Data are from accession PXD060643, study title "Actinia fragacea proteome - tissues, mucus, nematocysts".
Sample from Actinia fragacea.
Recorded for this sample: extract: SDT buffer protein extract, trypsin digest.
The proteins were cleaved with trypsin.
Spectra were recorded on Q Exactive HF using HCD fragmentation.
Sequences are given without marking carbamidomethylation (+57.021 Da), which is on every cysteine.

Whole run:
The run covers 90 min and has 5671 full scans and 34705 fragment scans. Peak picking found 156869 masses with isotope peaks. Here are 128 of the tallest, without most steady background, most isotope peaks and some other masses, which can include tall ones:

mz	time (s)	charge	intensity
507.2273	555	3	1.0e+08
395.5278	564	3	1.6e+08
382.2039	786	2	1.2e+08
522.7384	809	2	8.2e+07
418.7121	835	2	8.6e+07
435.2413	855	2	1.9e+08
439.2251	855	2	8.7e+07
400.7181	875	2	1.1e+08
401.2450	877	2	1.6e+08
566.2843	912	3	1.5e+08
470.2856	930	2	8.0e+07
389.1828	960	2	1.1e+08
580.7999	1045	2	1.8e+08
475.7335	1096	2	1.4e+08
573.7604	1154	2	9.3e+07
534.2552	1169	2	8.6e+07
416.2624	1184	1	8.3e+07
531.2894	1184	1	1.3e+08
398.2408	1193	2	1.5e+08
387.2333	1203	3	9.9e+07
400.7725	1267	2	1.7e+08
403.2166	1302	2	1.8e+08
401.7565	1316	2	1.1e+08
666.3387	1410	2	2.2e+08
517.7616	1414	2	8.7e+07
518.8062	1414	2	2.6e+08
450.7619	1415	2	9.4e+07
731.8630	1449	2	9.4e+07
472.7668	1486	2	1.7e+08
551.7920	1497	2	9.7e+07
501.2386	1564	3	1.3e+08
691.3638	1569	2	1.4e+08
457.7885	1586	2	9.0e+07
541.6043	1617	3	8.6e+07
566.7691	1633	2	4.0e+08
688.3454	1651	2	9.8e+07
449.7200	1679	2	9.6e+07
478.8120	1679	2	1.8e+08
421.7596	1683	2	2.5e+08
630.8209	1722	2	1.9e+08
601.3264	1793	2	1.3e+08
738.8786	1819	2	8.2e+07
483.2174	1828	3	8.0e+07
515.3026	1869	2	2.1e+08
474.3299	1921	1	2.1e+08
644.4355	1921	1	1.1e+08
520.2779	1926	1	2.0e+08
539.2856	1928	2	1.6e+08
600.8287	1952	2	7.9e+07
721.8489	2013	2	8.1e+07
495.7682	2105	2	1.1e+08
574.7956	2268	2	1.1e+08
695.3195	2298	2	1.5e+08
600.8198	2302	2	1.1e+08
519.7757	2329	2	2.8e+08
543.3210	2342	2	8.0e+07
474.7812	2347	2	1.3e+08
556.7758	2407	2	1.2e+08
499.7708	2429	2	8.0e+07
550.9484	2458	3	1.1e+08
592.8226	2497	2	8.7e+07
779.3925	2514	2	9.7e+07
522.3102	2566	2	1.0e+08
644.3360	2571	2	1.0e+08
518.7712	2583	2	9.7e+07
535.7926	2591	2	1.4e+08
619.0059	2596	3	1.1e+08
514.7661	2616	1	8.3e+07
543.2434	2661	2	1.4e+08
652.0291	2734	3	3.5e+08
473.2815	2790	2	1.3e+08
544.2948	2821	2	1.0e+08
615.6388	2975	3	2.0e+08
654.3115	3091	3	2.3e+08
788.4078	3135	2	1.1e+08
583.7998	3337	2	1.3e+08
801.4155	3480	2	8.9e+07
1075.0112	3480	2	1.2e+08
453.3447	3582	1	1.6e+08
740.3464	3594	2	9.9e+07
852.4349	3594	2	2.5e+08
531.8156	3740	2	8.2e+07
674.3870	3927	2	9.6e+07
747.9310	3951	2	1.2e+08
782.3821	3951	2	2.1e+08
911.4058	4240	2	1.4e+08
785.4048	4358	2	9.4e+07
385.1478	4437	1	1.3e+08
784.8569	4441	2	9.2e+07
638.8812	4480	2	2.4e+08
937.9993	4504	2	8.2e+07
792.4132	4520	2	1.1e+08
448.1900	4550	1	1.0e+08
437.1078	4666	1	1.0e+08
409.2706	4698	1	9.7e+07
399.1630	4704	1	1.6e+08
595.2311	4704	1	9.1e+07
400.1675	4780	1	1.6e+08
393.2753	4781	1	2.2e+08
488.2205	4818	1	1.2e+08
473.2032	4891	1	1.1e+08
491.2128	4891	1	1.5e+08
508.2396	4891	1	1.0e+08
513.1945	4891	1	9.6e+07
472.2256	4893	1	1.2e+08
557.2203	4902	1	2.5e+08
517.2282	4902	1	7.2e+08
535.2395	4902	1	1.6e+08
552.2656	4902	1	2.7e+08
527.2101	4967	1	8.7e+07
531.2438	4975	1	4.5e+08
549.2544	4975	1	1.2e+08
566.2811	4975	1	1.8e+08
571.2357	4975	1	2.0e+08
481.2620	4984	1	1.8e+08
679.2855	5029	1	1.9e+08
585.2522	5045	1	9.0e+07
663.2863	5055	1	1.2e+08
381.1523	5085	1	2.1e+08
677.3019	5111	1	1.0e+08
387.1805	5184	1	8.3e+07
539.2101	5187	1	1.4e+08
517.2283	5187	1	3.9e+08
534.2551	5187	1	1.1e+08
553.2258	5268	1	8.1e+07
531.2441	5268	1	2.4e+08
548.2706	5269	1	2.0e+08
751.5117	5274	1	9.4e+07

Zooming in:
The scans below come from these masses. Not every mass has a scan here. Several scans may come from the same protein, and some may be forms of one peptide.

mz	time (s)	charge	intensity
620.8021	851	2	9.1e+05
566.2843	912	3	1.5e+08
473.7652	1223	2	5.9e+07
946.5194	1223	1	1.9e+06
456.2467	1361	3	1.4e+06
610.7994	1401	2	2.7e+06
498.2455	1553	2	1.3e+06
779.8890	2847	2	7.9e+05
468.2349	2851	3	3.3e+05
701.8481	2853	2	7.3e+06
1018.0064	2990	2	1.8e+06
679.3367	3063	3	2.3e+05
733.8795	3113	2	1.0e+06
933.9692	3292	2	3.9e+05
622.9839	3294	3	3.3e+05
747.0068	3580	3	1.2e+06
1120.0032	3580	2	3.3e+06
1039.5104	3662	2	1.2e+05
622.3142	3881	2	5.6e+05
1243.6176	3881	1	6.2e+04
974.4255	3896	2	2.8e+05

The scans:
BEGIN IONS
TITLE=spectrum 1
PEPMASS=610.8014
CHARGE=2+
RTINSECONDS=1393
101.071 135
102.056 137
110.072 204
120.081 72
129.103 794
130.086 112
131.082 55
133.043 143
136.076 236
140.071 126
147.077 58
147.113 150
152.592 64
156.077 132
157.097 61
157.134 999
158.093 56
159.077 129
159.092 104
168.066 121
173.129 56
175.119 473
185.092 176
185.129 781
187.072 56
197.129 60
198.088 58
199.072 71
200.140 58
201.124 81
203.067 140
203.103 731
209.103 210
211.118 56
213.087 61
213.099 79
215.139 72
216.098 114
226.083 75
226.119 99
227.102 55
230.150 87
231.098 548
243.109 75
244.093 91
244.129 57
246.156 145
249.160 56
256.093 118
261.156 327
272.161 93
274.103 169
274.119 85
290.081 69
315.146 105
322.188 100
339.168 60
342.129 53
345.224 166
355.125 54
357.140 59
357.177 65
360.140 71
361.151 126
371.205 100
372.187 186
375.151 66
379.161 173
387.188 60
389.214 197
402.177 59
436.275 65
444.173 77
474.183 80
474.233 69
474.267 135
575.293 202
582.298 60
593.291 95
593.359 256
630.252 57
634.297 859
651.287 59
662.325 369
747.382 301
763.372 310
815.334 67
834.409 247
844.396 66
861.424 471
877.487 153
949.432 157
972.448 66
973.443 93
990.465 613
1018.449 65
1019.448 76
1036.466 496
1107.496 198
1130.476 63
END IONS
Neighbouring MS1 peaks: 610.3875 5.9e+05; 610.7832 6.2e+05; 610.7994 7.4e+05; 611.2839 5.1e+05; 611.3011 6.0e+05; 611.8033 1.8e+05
Fragment assignments: 101.07: immonium Q | 129.10: y1-H2O | 130.09: y1-NH3 | 147.11: y1 | 157.13: a2 | 159.09: immonium W | 185.13: b2 | 244.13: y2-NH3 | 256.09: internal ASD-H2O | 261.16: y2 | 272.16: b3 | 274.10: internal ASD | 371.21: y3-H2O | 372.19: y3-NH3 | 375.15: internal SDAT | 387.19: b4 | 389.21: y3 | 402.18: internal SWQ | 575.29: y4 | 662.33: y5 | 763.37: y6 | 834.41: y7 | 949.43: y8 | 1018.45: y9-H2O | 1019.45: y9-NH3 | 1036.47: y9 | 1107.50: y10
Peptide: LASDATSWQNK [99%]

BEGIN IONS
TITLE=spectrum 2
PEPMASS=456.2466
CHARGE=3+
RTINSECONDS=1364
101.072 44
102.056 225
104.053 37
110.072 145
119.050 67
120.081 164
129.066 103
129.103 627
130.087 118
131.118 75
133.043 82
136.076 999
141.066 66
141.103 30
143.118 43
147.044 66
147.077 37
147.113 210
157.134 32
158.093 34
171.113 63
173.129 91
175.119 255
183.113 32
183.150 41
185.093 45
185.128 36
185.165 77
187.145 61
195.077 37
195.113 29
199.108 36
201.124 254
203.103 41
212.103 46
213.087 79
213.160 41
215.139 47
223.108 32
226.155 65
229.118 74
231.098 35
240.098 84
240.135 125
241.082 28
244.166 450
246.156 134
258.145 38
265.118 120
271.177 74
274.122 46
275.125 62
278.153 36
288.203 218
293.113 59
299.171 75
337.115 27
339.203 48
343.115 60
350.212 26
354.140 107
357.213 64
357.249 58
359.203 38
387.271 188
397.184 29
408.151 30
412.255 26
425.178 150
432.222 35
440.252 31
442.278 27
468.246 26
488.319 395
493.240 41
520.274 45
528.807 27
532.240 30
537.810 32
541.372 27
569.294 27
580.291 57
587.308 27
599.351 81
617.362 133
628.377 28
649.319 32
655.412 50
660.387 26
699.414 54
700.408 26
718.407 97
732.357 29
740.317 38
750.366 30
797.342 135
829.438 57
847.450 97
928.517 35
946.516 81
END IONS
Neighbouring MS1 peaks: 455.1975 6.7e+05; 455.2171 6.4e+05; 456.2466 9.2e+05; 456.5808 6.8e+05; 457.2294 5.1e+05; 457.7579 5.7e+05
Fragment assignments: 102.06: immonium E | 136.08: immonium Y | 158.09: y1-NH3 | 175.12: y1 | 265.12: a2 | 271.18: y2-NH3 | 288.20: y2 | 293.11: b2 | 339.20: internal EKV-H2O | 357.21: internal EKV | 387.27: y3 | 488.32: y4 | 520.27: b4 | 528.81: y9-H2O++ | 537.81: y9++ | 599.35: y5-H2O | 617.36: y5 | 649.32: b5 | 718.41: y6 | 732.36: b6-H2O | 750.37: b6 | 829.44: y7-H2O | 847.45: y7 | 928.52: y8-H2O | 946.52: y8
Peptide: YEKVETETVIR [99%]

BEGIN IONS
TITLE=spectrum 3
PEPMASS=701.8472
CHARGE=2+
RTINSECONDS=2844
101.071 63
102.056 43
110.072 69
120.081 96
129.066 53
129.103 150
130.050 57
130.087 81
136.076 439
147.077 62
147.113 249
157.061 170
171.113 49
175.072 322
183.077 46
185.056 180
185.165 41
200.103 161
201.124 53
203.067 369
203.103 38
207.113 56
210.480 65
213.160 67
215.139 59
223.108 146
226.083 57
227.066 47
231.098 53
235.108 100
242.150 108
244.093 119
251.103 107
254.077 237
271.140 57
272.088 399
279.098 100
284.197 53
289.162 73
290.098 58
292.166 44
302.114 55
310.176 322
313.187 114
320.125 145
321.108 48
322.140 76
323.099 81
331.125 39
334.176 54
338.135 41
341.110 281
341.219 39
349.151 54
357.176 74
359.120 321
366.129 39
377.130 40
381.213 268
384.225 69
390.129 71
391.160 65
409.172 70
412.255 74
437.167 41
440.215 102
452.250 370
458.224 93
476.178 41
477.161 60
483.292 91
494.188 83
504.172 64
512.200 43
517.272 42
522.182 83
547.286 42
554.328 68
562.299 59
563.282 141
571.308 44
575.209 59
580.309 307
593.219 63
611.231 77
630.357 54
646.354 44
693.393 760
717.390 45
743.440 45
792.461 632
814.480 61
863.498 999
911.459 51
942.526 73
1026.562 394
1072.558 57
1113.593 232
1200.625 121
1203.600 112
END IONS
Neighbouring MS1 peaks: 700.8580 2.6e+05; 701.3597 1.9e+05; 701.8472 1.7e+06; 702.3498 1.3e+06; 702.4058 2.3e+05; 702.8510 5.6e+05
Fragment assignments: 101.07: immonium Q | 129.10: y1-H2O | 130.09: y1-NH3 | 136.08: immonium Y | 147.11: y1 | 171.11: internal AV | 175.07: a2 | 185.06: b2-H2O | 185.17: internal VL-CO | 200.10: internal QA | 203.07: b2 | 207.11: internal YA-CO | 213.16: internal VL | 223.11: internal SY-CO | 235.11: internal YA | 242.15: internal LQ | 251.10: internal SY | 271.14: internal QAA | 272.09: b3-H2O | 284.20: internal AVL | 290.10: b3 | 292.17: y2-H2O | 310.18: y2 | 313.19: internal LQA | 320.13: internal SSY-H2O | 322.14: internal SYA | 334.18: internal YAV | 338.14: internal SSY | 341.22: internal VLQ | 359.12: b4-H2O | 377.13: b4 | 381.21: y3 | 384.23: internal LQAA | 409.17: internal SSYA | 412.26: internal AVLQ | 452.25: y4 | 522.18: b5-H2O | 563.28: y5-NH3 | 580.31: y5 | 593.22: b6-H2O | 611.23: b6 | 693.39: y6 | 792.46: y7 | 863.50: y8 | 1026.56: y9 | 1113.59: y10 | 1200.63: y11
Peptide: DSSSYAVLQAAYK [99%]

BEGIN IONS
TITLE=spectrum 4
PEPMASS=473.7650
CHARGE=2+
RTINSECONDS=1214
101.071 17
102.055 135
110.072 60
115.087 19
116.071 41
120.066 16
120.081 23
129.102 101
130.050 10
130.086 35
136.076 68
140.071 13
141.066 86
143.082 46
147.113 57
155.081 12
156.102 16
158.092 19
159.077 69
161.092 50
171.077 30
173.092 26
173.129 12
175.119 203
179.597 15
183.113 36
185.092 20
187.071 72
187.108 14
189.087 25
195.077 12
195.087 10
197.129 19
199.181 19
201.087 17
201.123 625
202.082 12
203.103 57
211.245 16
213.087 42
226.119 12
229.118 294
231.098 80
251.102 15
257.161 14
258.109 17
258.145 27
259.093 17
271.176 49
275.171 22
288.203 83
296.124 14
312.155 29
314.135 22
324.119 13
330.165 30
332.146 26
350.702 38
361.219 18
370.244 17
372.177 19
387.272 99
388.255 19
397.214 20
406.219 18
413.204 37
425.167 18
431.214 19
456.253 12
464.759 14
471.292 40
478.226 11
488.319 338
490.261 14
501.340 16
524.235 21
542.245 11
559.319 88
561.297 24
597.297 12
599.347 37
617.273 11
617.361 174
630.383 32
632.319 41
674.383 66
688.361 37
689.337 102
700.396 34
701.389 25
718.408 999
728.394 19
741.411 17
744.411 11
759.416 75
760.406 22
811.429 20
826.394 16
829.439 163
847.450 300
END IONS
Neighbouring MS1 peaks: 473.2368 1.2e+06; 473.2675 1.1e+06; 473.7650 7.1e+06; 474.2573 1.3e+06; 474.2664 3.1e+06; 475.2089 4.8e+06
Against scan 2, the neutral mass is about 420.20 Da lighter. Shared peaks include that scan's y1, y2, y3, y4, y5, y6 and y7. Shifted by that mass: scan 2's b5 to 229.12 (b2 here), b6 to 330.17 (b3 here).
Fragment assignments: 102.06: immonium E | 158.09: y1-NH3 | 175.12: y1 | 201.12: a2 | 203.10: internal ET-CO | 213.09: internal ET-H2O | 229.12: b2 | 231.10: internal ET | 271.18: y2-NH3 | 288.20: y2 | 312.16: b3-H2O | 314.14: internal TET-H2O | 330.17: b3 | 332.15: internal TET | 350.70: y6-H2O++ | 370.24: y3-NH3 | 387.27: y3 | 431.21: internal TETV | 464.76: precursor-H2O++ | 471.29: y4-NH3 | 488.32: y4 | 542.25: b5-H2O | 599.35: y5-H2O | 617.36: y5 | 700.40: y6-H2O | 701.39: y6-NH3 | 718.41: y6 | 829.44: y7-H2O | 847.45: y7
Peptide: VETETVIR [99%]

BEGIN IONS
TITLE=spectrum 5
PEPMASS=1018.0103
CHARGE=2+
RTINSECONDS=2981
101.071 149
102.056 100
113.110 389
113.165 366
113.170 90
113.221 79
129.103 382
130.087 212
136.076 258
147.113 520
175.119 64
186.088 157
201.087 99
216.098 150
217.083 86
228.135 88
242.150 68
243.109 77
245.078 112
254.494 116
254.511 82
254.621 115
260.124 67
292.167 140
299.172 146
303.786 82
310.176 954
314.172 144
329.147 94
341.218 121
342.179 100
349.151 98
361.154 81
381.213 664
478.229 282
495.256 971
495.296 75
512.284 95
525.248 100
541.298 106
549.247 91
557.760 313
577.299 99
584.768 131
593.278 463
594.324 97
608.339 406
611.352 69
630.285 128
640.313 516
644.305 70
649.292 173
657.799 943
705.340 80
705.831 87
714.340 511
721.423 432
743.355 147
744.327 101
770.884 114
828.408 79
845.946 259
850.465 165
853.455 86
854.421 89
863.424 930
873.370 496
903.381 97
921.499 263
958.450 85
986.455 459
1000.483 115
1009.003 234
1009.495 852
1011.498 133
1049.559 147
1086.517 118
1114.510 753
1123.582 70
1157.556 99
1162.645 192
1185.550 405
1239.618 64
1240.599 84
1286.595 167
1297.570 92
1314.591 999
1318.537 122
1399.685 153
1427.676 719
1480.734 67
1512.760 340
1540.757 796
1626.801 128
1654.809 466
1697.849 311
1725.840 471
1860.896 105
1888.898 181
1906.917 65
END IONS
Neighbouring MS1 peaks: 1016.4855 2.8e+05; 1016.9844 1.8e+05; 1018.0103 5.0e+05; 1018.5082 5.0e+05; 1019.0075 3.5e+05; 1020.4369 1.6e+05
Fragment assignments: 101.07: immonium Q | 102.06: immonium E | 129.10: y1-H2O | 130.09: y1-NH3 | 136.08: immonium Y | 147.11: y1 | 186.09: internal NA | 201.09: internal AE | 216.10: b2 | 228.14: internal LN | 242.15: internal LQ | 292.17: y2-H2O | 299.17: internal LNA | 310.18: y2 | 314.17: internal AEL | 329.15: internal QAE | 341.22: internal LLN | 349.15: internal NAY | 381.21: y3 | 478.23: y4-NH3 | 495.26: y4 | 549.25: b9-NH3++ | 557.76: b9++ | 584.77: b10-NH3++ | 593.28: b10++ | 608.34: y5 | 630.29: b5 | 649.29: b11-NH3++ | 657.80: b11++ | 705.34: b12-H2O++ | 705.83: b12-NH3++ | 714.34: b12++ | 721.42: y6 | 744.33: b6 | 770.88: b13++ | 845.95: y14++ | 850.47: y7 | 854.42: b15-H2O++ | 863.42: b15++ | 873.37: b7 | 921.50: y8 | 986.46: b8 | 1009.00: precursor-H2O++ | 1009.50: precursor-NH3++ | 1049.56: y9 | 1086.52: a9 | 1114.51: b9 | 1157.56: a10 | 1162.65: y10 | 1185.55: b10 | 1286.60: a11 | 1297.57: b11-NH3 | 1314.59: b11 | 1399.69: a12 | 1427.68: b12 | 1512.76: a13 | 1540.76: b13 | 1626.80: a14 | 1654.81: b14 | 1697.85: a15 | 1725.84: b15 | 1888.90: b16
Peptide: SQERENELQAELLNAYK [99%]

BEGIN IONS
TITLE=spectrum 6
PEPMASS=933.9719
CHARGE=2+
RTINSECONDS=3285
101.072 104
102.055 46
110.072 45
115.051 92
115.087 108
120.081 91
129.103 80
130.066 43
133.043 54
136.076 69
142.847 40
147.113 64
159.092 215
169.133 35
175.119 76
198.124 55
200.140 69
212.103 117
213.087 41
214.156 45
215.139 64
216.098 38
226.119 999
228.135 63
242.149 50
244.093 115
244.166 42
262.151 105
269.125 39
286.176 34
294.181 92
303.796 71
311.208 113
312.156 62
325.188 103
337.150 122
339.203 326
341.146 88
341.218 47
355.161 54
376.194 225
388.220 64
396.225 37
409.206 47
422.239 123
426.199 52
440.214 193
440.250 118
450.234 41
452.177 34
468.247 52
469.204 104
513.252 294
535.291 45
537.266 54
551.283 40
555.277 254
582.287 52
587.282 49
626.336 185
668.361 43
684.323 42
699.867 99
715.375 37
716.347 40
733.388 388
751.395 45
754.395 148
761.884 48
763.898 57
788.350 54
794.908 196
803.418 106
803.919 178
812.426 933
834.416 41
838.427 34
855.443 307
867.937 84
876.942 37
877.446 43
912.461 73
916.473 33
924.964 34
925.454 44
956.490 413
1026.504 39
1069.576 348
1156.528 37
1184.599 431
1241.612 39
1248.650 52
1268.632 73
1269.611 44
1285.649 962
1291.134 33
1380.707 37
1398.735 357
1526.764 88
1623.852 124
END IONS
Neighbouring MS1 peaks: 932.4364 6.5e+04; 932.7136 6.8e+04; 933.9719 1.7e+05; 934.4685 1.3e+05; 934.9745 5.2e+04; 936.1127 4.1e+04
Fragment assignments: 101.07: immonium Q | 102.06: immonium E | 110.07: immonium H | 115.05: b1 | 175.12: y1 | 198.12: internal PQ-CO | 214.16: internal QI-CO | 215.14: internal IT | 216.10: a2 | 226.12: internal PQ | 242.15: internal QI | 244.09: b2 | 262.15: y2 | 337.15: internal EPQ-H2O | 339.20: internal PQI | 341.15: b3 | 355.16: internal EPQ | 376.19: y3 | 440.25: internal PQIT | 452.18: b4-NH3 | 468.25: internal EPQI | 469.20: b4 | 513.25: y4 | 535.29: y9++ | 555.28: internal PQITD | 582.29: b5 | 626.34: y5 | 668.36: internal PQITDL | 699.87: y12++ | 754.40: y6 | 763.90: y13++ | 803.42: y14-H2O++ | 803.92: y14-NH3++ | 812.43: y14++ | 855.44: y7 | 867.94: y15-H2O++ | 876.94: y15++ | 877.45: y15++ M+1 | 924.96: precursor-H2O++ | 925.45: precursor-NH3++ | 956.49: y8 | 1069.58: y9 | 1184.60: y10 | 1241.61: b11 | 1268.63: y11-NH3 | 1285.65: y11 | 1380.71: y12-H2O | 1398.74: y12 | 1623.85: y14
Peptide: (carb)-AEPQITDLTTQLHNSR [85%]; anything else [15%]

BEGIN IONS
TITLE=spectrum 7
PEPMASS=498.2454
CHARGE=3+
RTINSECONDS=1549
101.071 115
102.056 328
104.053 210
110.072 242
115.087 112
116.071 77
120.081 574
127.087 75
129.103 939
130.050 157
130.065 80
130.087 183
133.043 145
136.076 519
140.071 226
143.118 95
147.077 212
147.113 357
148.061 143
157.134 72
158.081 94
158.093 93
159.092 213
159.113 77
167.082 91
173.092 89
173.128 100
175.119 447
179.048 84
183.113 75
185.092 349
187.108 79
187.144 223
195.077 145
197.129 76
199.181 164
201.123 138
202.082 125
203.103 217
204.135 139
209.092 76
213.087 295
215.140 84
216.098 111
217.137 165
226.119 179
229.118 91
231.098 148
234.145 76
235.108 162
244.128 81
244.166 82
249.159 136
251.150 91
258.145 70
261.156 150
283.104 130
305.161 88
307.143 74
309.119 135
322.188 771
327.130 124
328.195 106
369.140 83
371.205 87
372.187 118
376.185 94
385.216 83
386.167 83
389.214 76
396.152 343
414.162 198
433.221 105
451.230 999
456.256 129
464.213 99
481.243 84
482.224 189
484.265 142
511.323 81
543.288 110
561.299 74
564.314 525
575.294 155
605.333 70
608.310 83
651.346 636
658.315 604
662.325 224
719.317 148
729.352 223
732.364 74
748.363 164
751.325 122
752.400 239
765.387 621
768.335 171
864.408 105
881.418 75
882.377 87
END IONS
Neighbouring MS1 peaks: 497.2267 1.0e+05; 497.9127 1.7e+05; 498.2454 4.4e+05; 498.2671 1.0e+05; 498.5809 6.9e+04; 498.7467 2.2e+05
Fragment assignments: 101.07: immonium Q | 129.10: y1-H2O | 130.09: y1-NH3 | 147.11: y1 | 159.09: immonium W | 244.13: y2-NH3 | 261.16: y2 | 371.21: y3-H2O | 372.19: y3-NH3 | 385.22: b3 | 389.21: y3 | 456.26: b4 | 543.29: b5 | 575.29: y4 | 658.32: b6 | 662.33: y5 | 729.35: b7
Peptide: DRLASDATSWQNK as its M+1 isotope [90%]

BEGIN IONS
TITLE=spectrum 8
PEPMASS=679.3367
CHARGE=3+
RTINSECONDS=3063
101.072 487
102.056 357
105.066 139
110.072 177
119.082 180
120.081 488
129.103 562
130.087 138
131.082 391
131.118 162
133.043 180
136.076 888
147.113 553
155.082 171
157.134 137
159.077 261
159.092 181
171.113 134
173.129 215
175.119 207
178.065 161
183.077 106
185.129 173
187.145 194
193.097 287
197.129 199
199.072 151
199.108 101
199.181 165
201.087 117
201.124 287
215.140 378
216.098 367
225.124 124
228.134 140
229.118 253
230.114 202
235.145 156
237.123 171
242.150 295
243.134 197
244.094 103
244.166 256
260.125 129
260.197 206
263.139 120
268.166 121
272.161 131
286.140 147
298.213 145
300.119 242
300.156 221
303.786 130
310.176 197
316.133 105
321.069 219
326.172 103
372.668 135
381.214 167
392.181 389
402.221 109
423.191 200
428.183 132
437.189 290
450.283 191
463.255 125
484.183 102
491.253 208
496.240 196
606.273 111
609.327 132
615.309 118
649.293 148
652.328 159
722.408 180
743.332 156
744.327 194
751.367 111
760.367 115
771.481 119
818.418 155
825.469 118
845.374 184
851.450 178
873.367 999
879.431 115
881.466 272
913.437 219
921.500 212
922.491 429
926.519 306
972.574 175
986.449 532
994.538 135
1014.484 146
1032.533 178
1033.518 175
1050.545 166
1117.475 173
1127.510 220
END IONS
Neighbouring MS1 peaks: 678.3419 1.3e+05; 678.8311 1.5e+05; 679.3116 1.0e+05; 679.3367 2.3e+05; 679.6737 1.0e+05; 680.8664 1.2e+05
Compared with scan 5, this peptide measures about 0.98 Da heavier. Shared peaks include scan 5's b2, b6, b7, b8, y1, y2 and y3. Shifted by that mass: that scan's y4 to 496.24, y5 to 609.33, y6 to 722.41, y7 to 851.45, y8 to 922.49.
Fragment assignments: 101.07: immonium Q | 102.06: immonium E | 129.10: y1-H2O | 130.09: y1-NH3 | 136.08: immonium Y | 147.11: y1 | 199.07: b2-NH3 | 216.10: b2 | 300.16: internal LN(deam)A | 310.18: y2 | 372.67: b6++ | 381.21: y3 | 428.18: b7-H2O++ | 437.19: b7++ | 496.24: y4 | 609.33: y5 | 649.29: b11-NH3++ | 722.41: y6 | 744.33: b6 | 845.37: a7 | 851.45: y7 | 873.37: b7 | 922.49: y8 | 986.45: b8 | 1032.53: y9-H2O | 1033.52: y9-NH3 | 1050.55: y9
Peptide: SQERENELQAELLN(deam)AYK [99%]

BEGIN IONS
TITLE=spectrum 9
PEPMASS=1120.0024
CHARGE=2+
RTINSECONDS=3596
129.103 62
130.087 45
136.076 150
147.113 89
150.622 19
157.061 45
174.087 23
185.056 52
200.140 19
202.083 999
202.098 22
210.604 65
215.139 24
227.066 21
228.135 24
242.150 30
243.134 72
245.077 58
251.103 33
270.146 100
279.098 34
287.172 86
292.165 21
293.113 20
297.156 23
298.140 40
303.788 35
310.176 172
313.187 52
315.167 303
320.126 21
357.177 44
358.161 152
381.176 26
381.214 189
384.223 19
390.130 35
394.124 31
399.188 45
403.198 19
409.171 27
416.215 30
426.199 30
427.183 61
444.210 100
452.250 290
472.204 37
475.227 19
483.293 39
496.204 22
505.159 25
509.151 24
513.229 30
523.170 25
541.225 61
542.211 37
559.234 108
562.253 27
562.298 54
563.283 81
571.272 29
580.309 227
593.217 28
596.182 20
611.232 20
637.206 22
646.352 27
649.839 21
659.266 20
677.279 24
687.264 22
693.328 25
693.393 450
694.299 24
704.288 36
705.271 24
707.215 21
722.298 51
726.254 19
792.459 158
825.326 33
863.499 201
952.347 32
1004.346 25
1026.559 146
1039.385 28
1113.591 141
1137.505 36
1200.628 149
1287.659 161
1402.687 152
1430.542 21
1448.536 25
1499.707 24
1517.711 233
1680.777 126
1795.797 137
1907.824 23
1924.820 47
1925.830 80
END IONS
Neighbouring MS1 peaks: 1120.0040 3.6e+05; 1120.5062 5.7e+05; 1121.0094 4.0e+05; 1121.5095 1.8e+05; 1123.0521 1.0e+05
Compared with scan 3, this peptide measures about 836.31 Da heavier. Shared peaks include that scan's y4, y5, y6, y7, y8, y9, y10 and y11. Shifted by that mass: scan 3's b2 to 1039.39 (b9 here).
Fragment assignments: 129.10: y1-H2O | 130.09: y1-NH3 | 136.08: immonium Y | 147.11: y1 | 174.09: a2 | 185.06: b2-NH3 | 200.14: internal NI-CO | 202.08: b2 | 215.14: internal IE-CO | 227.07: internal ED-H2O | 228.14: internal NI | 242.15: internal LQ | 243.13: internal IE | 245.08: internal ED | 251.10: internal SY | 279.10: internal DY | 287.17: a3 | 292.17: y2-H2O | 297.16: b3-H2O | 298.14: b3-NH3 | 310.18: y2 | 313.19: internal LQA | 315.17: b3 | 357.18: internal NIE | 358.16: internal IED | 381.21: y3 | 384.22: internal LQAA | 394.12: internal DYD | 409.17: internal SSYA | 416.22: a4 | 426.20: b4-H2O | 427.18: b4-NH3 | 444.21: b4 | 452.25: y4 | 472.20: internal NIED | 509.15: internal DYDD | 523.17: internal EDYD | 541.23: b5-H2O | 542.21: b5-NH3 | 559.23: b5 | 563.28: y5-NH3 | 580.31: y5 | 693.33: y13-NH3++ | 693.39: y6 | 704.29: b6-H2O | 705.27: b6-NH3 | 722.30: b6 | 792.46: y7 | 863.50: y8 | 952.35: b8 | 1026.56: y9 | 1039.39: b9 | 1113.59: y10 | 1200.63: y11 | 1287.66: y12 | 1402.69: y13 | 1499.71: y14-H2O | 1517.71: y14 | 1680.78: y15 | 1795.80: y16 | 1907.82: y17-NH3
Peptide: SNIEDYDDSSSYAVLQAAYK [90%]

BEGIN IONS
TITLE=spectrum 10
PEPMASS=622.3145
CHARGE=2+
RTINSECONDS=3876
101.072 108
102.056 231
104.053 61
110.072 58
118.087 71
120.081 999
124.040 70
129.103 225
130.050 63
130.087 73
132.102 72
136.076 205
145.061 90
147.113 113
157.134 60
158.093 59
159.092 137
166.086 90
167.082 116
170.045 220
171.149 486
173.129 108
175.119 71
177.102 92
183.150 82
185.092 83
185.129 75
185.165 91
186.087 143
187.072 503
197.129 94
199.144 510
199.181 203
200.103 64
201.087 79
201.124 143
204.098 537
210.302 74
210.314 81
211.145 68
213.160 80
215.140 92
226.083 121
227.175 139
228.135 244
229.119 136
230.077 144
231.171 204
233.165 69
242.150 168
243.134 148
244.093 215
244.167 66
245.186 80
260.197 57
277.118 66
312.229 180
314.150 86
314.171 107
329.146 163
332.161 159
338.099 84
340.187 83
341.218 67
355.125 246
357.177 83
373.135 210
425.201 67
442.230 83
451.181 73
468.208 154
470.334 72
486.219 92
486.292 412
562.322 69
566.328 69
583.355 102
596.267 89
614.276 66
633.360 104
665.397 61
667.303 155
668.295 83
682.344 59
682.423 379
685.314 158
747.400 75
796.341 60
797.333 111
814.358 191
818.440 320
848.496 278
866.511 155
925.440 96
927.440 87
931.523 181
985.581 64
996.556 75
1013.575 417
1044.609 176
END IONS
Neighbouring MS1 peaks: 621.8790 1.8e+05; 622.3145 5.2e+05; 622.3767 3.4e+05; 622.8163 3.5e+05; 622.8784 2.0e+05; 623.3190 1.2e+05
Fragment assignments: 101.07: immonium Q | 102.06: a1 | 186.09: y2-H2O | 187.07: y2-NH3 | 204.10: y2 | 226.08: b2-H2O | 244.09: b2 | 314.17: internal AEL | 329.15: internal QAE | 341.22: internal LLN | 355.13: b3-H2O | 357.18: internal NEL | 373.14: b3 | 442.23: internal ELQA | 468.21: b4-H2O | 486.22: b4 | 596.27: b5-H2O | 614.28: b5 | 667.30: b6-H2O | 668.30: b6-NH3 | 685.31: b6 | 796.34: b7-H2O | 797.33: b7-NH3 | 814.36: b7 | 927.44: b8
Peptide: ENELQAELLNA [99%]

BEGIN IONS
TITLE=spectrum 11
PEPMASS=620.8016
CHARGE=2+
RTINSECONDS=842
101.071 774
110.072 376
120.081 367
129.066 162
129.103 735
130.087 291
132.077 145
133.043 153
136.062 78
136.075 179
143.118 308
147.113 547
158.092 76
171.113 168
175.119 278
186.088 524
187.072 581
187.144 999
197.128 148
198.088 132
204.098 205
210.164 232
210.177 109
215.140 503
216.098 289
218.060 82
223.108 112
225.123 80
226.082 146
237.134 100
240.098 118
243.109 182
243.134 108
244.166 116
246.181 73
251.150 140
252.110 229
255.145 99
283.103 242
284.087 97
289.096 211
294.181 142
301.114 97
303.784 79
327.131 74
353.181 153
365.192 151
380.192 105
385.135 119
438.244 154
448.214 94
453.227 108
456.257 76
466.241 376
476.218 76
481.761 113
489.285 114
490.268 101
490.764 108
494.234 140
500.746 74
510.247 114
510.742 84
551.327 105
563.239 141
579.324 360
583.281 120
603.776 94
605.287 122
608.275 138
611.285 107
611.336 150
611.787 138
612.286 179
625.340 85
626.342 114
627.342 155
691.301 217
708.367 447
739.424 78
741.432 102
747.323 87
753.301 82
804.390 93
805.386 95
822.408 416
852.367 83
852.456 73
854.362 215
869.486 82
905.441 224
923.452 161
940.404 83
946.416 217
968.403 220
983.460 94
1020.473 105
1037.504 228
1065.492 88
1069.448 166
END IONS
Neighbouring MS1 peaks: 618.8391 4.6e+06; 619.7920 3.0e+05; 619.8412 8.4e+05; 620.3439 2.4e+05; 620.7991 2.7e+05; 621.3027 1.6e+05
Fragment assignments: 101.07: immonium Q | 110.07: immonium H | 186.09: y2-H2O | 187.07: y2-NH3 | 187.14: a2 | 197.13: b2-H2O | 204.10: y2 | 215.14: b2 | 301.11: y3-NH3 | 365.19: internal INH | 380.19: internal HLE | 438.24: a4 | 453.23: b8-H2O++ | 466.24: b4 | 494.23: internal NHLE | 510.25: b9-H2O++ | 510.74: b9-NH3++ | 551.33: a5 | 579.32: b5 | 583.28: b10++ | 611.79: precursor-H2O++ | 612.29: precursor-NH3++ | 708.37: b6 | 804.39: b7-H2O | 805.39: b7-NH3 | 822.41: b7 | 905.44: b8-H2O | 923.45: b8 | 1020.47: b9-NH3 | 1037.50: b9
Peptide: TINHLENTNQG [99%]

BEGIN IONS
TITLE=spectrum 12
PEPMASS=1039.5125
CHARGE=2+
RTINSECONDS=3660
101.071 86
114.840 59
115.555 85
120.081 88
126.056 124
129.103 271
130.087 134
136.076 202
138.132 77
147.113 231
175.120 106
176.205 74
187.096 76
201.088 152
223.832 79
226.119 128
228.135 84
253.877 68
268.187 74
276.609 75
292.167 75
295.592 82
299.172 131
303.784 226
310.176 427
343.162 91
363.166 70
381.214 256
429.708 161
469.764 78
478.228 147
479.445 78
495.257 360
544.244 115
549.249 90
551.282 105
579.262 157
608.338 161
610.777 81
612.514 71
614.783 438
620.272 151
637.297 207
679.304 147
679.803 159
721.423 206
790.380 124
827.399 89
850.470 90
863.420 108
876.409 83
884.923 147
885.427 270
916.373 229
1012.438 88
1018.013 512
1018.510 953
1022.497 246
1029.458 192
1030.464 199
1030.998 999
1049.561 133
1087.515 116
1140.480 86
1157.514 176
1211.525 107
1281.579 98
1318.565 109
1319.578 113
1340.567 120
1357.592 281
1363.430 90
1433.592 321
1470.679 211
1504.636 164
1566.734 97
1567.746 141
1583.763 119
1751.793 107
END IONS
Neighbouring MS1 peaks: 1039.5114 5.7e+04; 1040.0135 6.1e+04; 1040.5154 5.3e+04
Relative to scan 5, the neutral mass is about 43.00 Da heavier. Recurring here: that scan's y1, y2, y3, y4, y5, y6, y7 and y9. Shifted by that mass, divided by the ion's charge: that scan's b7 to 916.37, b8 to 1029.46, b9 to 1157.51, b9++ to 579.26, b10++ to 614.78.
Fragment assignments: 101.07: immonium Q | 129.10: y1-H2O | 130.09: y1-NH3 | 136.08: immonium Y | 147.11: y1 | 201.09: internal AE | 228.14: internal LN | 292.17: y2-H2O | 299.17: internal LNA | 310.18: y2 | 381.21: y3 | 478.23: y4-NH3 | 495.26: y4 | 544.24: b4 | 579.26: b9++ | 608.34: y5 | 614.78: b10++ | 679.30: b11++ | 679.80: b11++ M+1 | 721.42: y6 | 850.47: y7 | 876.41: b15-NH3++ | 884.92: b15++ | 885.43: b15++ M+1 | 916.37: b7 | 1012.44: b8-NH3 | 1029.46: b8 | 1030.46: b8 M+1 | 1031.00: precursor-NH3++ | 1049.56: y9 | 1140.48: b9-NH3 | 1157.51: b9 | 1211.53: b10-NH3 | 1340.57: b11-NH3 | 1357.59: b11 | 1470.68: b12 | 1566.73: b13-NH3 | 1567.75: b13-NH3 M+1 | 1583.76: b13 | 1751.79: b15-NH3
Peptide: (carb)-SQERENELQAELLNAYK [75%]; anything else [25%]

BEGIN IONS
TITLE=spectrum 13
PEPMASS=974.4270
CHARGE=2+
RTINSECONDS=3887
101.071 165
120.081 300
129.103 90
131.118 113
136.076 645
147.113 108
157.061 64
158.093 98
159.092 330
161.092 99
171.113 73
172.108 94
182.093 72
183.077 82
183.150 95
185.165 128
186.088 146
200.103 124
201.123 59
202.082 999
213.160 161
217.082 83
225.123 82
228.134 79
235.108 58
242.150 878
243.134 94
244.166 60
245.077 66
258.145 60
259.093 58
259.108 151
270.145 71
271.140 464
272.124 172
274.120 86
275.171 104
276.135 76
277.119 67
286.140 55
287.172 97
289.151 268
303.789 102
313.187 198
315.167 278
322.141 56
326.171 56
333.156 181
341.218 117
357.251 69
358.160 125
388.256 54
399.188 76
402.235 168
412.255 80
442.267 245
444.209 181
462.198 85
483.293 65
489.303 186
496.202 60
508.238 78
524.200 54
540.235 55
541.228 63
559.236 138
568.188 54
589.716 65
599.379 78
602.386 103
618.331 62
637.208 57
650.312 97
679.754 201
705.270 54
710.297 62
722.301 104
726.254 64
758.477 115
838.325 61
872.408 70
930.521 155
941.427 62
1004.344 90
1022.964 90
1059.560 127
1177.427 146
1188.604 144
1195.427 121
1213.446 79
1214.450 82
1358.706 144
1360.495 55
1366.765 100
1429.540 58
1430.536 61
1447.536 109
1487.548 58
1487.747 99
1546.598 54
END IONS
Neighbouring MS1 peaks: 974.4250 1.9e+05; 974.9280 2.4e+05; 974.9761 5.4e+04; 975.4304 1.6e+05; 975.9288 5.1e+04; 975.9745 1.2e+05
Relative to scan 9, this peptide measures about 291.15 Da lighter. Shared peaks include that scan's b2, b3, b4, b5 and b6. Shifted by that mass: scan 9's y5 to 289.15 (y3 here), y6 to 402.24 (y4 here).
Fragment assignments: 101.07: immonium Q | 136.08: immonium Y | 161.09: y2 | 202.08: b2 | 271.14: y3-H2O | 272.12: y3-NH3 | 287.17: a3 | 289.15: y3 | 313.19: internal LQA | 315.17: b3 | 322.14: internal SYA | 341.22: internal VLQ | 358.16: internal IED | 402.24: y4 | 412.26: internal AVLQ | 444.21: b4 | 541.23: b5-H2O | 559.24: b5 | 705.27: b6-NH3 | 722.30: b6 | 1195.43: b11-H2O | 1213.45: b11 | 1214.45: b11 M+1 | 1429.54: b13-H2O | 1430.54: b13-NH3 | 1447.54: b13 | 1546.60: b14
Peptide: SNIEDYDDSSSYAVLQAA [99%]

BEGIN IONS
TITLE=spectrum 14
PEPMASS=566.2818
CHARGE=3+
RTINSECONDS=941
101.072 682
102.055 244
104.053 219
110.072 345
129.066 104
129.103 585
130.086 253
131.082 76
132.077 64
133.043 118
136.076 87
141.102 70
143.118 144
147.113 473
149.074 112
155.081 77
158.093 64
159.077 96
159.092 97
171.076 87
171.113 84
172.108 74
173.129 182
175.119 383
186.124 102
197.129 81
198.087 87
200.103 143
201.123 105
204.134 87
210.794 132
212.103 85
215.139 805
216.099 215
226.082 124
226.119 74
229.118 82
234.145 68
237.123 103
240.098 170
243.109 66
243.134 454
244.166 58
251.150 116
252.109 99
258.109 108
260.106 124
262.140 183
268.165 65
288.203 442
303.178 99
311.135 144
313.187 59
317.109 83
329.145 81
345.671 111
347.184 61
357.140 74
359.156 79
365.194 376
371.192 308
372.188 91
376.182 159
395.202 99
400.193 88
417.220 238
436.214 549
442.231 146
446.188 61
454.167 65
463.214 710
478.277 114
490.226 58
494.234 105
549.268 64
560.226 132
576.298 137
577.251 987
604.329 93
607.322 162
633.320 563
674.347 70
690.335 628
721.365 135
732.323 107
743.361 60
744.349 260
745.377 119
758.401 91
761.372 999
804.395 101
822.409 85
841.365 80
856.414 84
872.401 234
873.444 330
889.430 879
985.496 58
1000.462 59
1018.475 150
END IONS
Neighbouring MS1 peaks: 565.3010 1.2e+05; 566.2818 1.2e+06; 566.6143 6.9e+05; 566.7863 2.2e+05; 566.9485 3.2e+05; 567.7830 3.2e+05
Fragment assignments: 101.07: immonium Q | 102.06: immonium E | 110.07: immonium H | 129.10: y1-H2O | 130.09: y1-NH3 | 147.11: y1 | 262.14: y2 | 317.11: internal SND | 347.18: b3-H2O | 359.16: y3-NH3 | 365.19: b3 | 372.19: y7-H2O++ | 376.18: y3 | 446.19: y4-NH3 | 463.21: y4 | 478.28: b4 | 494.23: internal NHLE | 576.30: y5 | 607.32: b5 | 633.32: y6 | 721.37: b6 | 743.36: y7-H2O | 744.35: y7-NH3 | 761.37: y7 | 804.40: b7-H2O | 822.41: b7
Peptide: INHLENTNQGLSNDK [99%]

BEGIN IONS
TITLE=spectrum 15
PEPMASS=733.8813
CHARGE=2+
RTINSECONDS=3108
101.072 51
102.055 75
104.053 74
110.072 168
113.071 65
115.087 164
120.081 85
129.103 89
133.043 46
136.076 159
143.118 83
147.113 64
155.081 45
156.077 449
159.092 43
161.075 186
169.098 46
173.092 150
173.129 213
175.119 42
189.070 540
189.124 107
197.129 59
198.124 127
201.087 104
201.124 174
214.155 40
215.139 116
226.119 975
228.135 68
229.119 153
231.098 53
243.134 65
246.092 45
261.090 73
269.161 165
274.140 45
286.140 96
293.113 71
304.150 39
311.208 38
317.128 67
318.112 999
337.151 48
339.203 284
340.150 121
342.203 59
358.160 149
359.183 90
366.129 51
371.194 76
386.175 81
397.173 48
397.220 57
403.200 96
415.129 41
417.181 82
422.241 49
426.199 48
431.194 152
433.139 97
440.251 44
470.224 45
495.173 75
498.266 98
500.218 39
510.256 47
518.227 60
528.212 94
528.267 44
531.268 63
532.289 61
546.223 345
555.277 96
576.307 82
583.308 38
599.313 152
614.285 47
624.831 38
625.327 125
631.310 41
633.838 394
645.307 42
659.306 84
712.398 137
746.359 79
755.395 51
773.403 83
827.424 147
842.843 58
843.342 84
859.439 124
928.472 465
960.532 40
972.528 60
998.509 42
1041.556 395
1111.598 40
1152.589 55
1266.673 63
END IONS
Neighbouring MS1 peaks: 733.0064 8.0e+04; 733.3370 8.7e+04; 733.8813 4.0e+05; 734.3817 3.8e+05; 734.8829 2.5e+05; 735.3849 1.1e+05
Fragment assignments: 101.07: immonium Q | 102.06: immonium E | 110.07: immonium H | 156.08: y1 | 173.09: a2 | 201.09: b2 | 269.16: y2 | 339.20: internal PQI | 397.22: y3 | 426.20: b4 | 440.25: internal PQIT | 498.27: y4 | 555.28: internal PQITD | 576.31: y10-H2O++ | 599.31: y5 | 624.83: y11-H2O++ | 625.33: y11-NH3++ | 633.84: y11++ | 712.40: y6 | 827.42: y7 | 928.47: y8 | 1041.56: y9 | 1152.59: y10-NH3 | 1266.67: y11
Peptide: AEPQITDLTTQLH [99%]

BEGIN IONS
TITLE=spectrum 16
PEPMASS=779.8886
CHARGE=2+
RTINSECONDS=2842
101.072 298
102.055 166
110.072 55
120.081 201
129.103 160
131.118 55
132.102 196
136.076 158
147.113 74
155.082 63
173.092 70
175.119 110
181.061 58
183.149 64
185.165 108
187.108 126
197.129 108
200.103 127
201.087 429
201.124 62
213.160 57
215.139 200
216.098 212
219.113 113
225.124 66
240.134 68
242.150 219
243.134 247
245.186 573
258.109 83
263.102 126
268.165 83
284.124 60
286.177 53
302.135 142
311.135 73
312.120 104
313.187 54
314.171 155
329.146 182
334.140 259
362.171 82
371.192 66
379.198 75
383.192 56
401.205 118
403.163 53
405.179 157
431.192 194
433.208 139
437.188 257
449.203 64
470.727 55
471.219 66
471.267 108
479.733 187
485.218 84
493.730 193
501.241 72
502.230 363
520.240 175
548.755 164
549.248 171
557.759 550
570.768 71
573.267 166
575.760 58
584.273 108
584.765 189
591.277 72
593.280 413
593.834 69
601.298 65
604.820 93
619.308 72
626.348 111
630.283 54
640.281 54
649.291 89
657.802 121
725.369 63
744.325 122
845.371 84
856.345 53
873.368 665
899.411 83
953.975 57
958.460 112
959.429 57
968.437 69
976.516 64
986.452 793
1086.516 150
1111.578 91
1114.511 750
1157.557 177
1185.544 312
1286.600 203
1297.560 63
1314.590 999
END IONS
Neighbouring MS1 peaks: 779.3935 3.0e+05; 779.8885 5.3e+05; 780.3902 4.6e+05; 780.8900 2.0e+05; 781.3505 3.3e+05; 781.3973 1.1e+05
Relative to scan 5, this peptide measures about 476.24 Da lighter. Recurring here: scan 5's b7, b8, b9, b9++, b10, b10++, b11 and b11++. Moved by the same mass: that scan's y6 to 245.19 (y2 here).
Fragment assignments: 101.07: immonium Q | 102.06: immonium E | 132.10: y1 | 173.09: internal AE-CO | 200.10: internal QA | 201.09: internal AE | 215.14: internal EL-CO | 216.10: b2 | 225.12: internal EL-H2O | 242.15: internal LQ | 243.13: internal EL | 245.19: y2 | 258.11: internal QE | 311.14: internal QAE-H2O | 313.19: internal LQA | 314.17: internal AEL | 329.15: internal QAE | 371.19: internal ELQ | 437.19: b7++ | 485.22: b8-NH3++ | 493.73: b8++ | 501.24: b4 | 548.76: b9-H2O++ | 549.25: b9-NH3++ | 557.76: b9++ | 584.27: b10-H2O++ | 584.77: b10-NH3++ | 593.28: b10++ | 630.28: b5 | 649.29: b11-NH3++ | 657.80: b11++ | 744.33: b6 | 845.37: a7 | 856.35: b7-NH3 | 873.37: b7 | 958.46: a8 | 968.44: b8-H2O | 986.45: b8 | 1086.52: a9 | 1114.51: b9 | 1157.56: a10 | 1185.54: b10 | 1286.60: a11 | 1297.56: b11-NH3 | 1314.59: b11
Peptide: SQERENELQAELL [99%]

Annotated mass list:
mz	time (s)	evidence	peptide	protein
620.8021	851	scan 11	TINHLENTNQG	Major antigen-like (A0A6P8ILG1)
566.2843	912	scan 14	INHLENTNQGLSNDK	Major antigen-like (A0A6P8ILG1)
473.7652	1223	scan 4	VETETVIR	Major antigen-like (A0A6P8ILG1)
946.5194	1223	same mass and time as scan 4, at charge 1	VETETVIR	Major antigen-like (A0A6P8ILG1)
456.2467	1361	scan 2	YEKVETETVIR	Major antigen-like (A0A6P8ILG1)
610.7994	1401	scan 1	LASDATSWQNK	Major antigen-like (A0A6P8ILG1)
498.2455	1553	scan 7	DRLASDATSWQNK as its M+1 isotope	Major antigen-like (A0A6P8ILG1)
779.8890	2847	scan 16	SQERENELQAELL	Major antigen-like (A0A6P8ILG1)
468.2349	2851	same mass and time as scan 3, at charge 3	DSSSYAVLQAAYK	Major antigen-like (A0A6P8ILG1)
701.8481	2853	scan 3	DSSSYAVLQAAYK	Major antigen-like (A0A6P8ILG1)
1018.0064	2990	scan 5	SQERENELQAELLNAYK	Major antigen-like (A0A6P8ILG1)
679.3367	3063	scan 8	SQERENELQAELLN(deam)AYK	Major antigen-like (A0A6P8ILG1)
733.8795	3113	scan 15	AEPQITDLTTQLH	Major antigen-like (A0A6P8ILG1)
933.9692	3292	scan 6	(carb)-AEPQITDLTTQLHNSR	Major antigen-like (A0A6P8ILG1)
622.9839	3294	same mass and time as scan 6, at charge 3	(carb)-AEPQITDLTTQLHNSR	Major antigen-like (A0A6P8ILG1)
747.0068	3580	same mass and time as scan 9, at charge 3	SNIEDYDDSSSYAVLQAAYK	Major antigen-like (A0A6P8ILG1)
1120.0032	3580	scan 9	SNIEDYDDSSSYAVLQAAYK	Major antigen-like (A0A6P8ILG1)
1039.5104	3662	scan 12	(carb)-SQERENELQAELLNAYK (uncertain)	Major antigen-like (A0A6P8ILG1), if the peptide is right
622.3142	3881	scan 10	ENELQAELLNA	Major antigen-like (A0A6P8ILG1)
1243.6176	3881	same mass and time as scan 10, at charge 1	ENELQAELLNA	Major antigen-like (A0A6P8ILG1)
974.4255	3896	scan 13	SNIEDYDDSSSYAVLQAA	Major antigen-like (A0A6P8ILG1)

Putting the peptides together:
- Scans 1, 2, 3, 4, 5, 6, 7, 8, 9, 10, 11, 13, 14, 15 and 16: 14 peptides of Major antigen-like (LOC116302485, A0A6P8ILG1, Actinia tenebrosa). These scans cover residues 2342-2357, 2381-2391, 2420-2432, 2460-2475, 2530-2549 and 2551-2567 of its 2835 residues. Scan 12 may belong here too.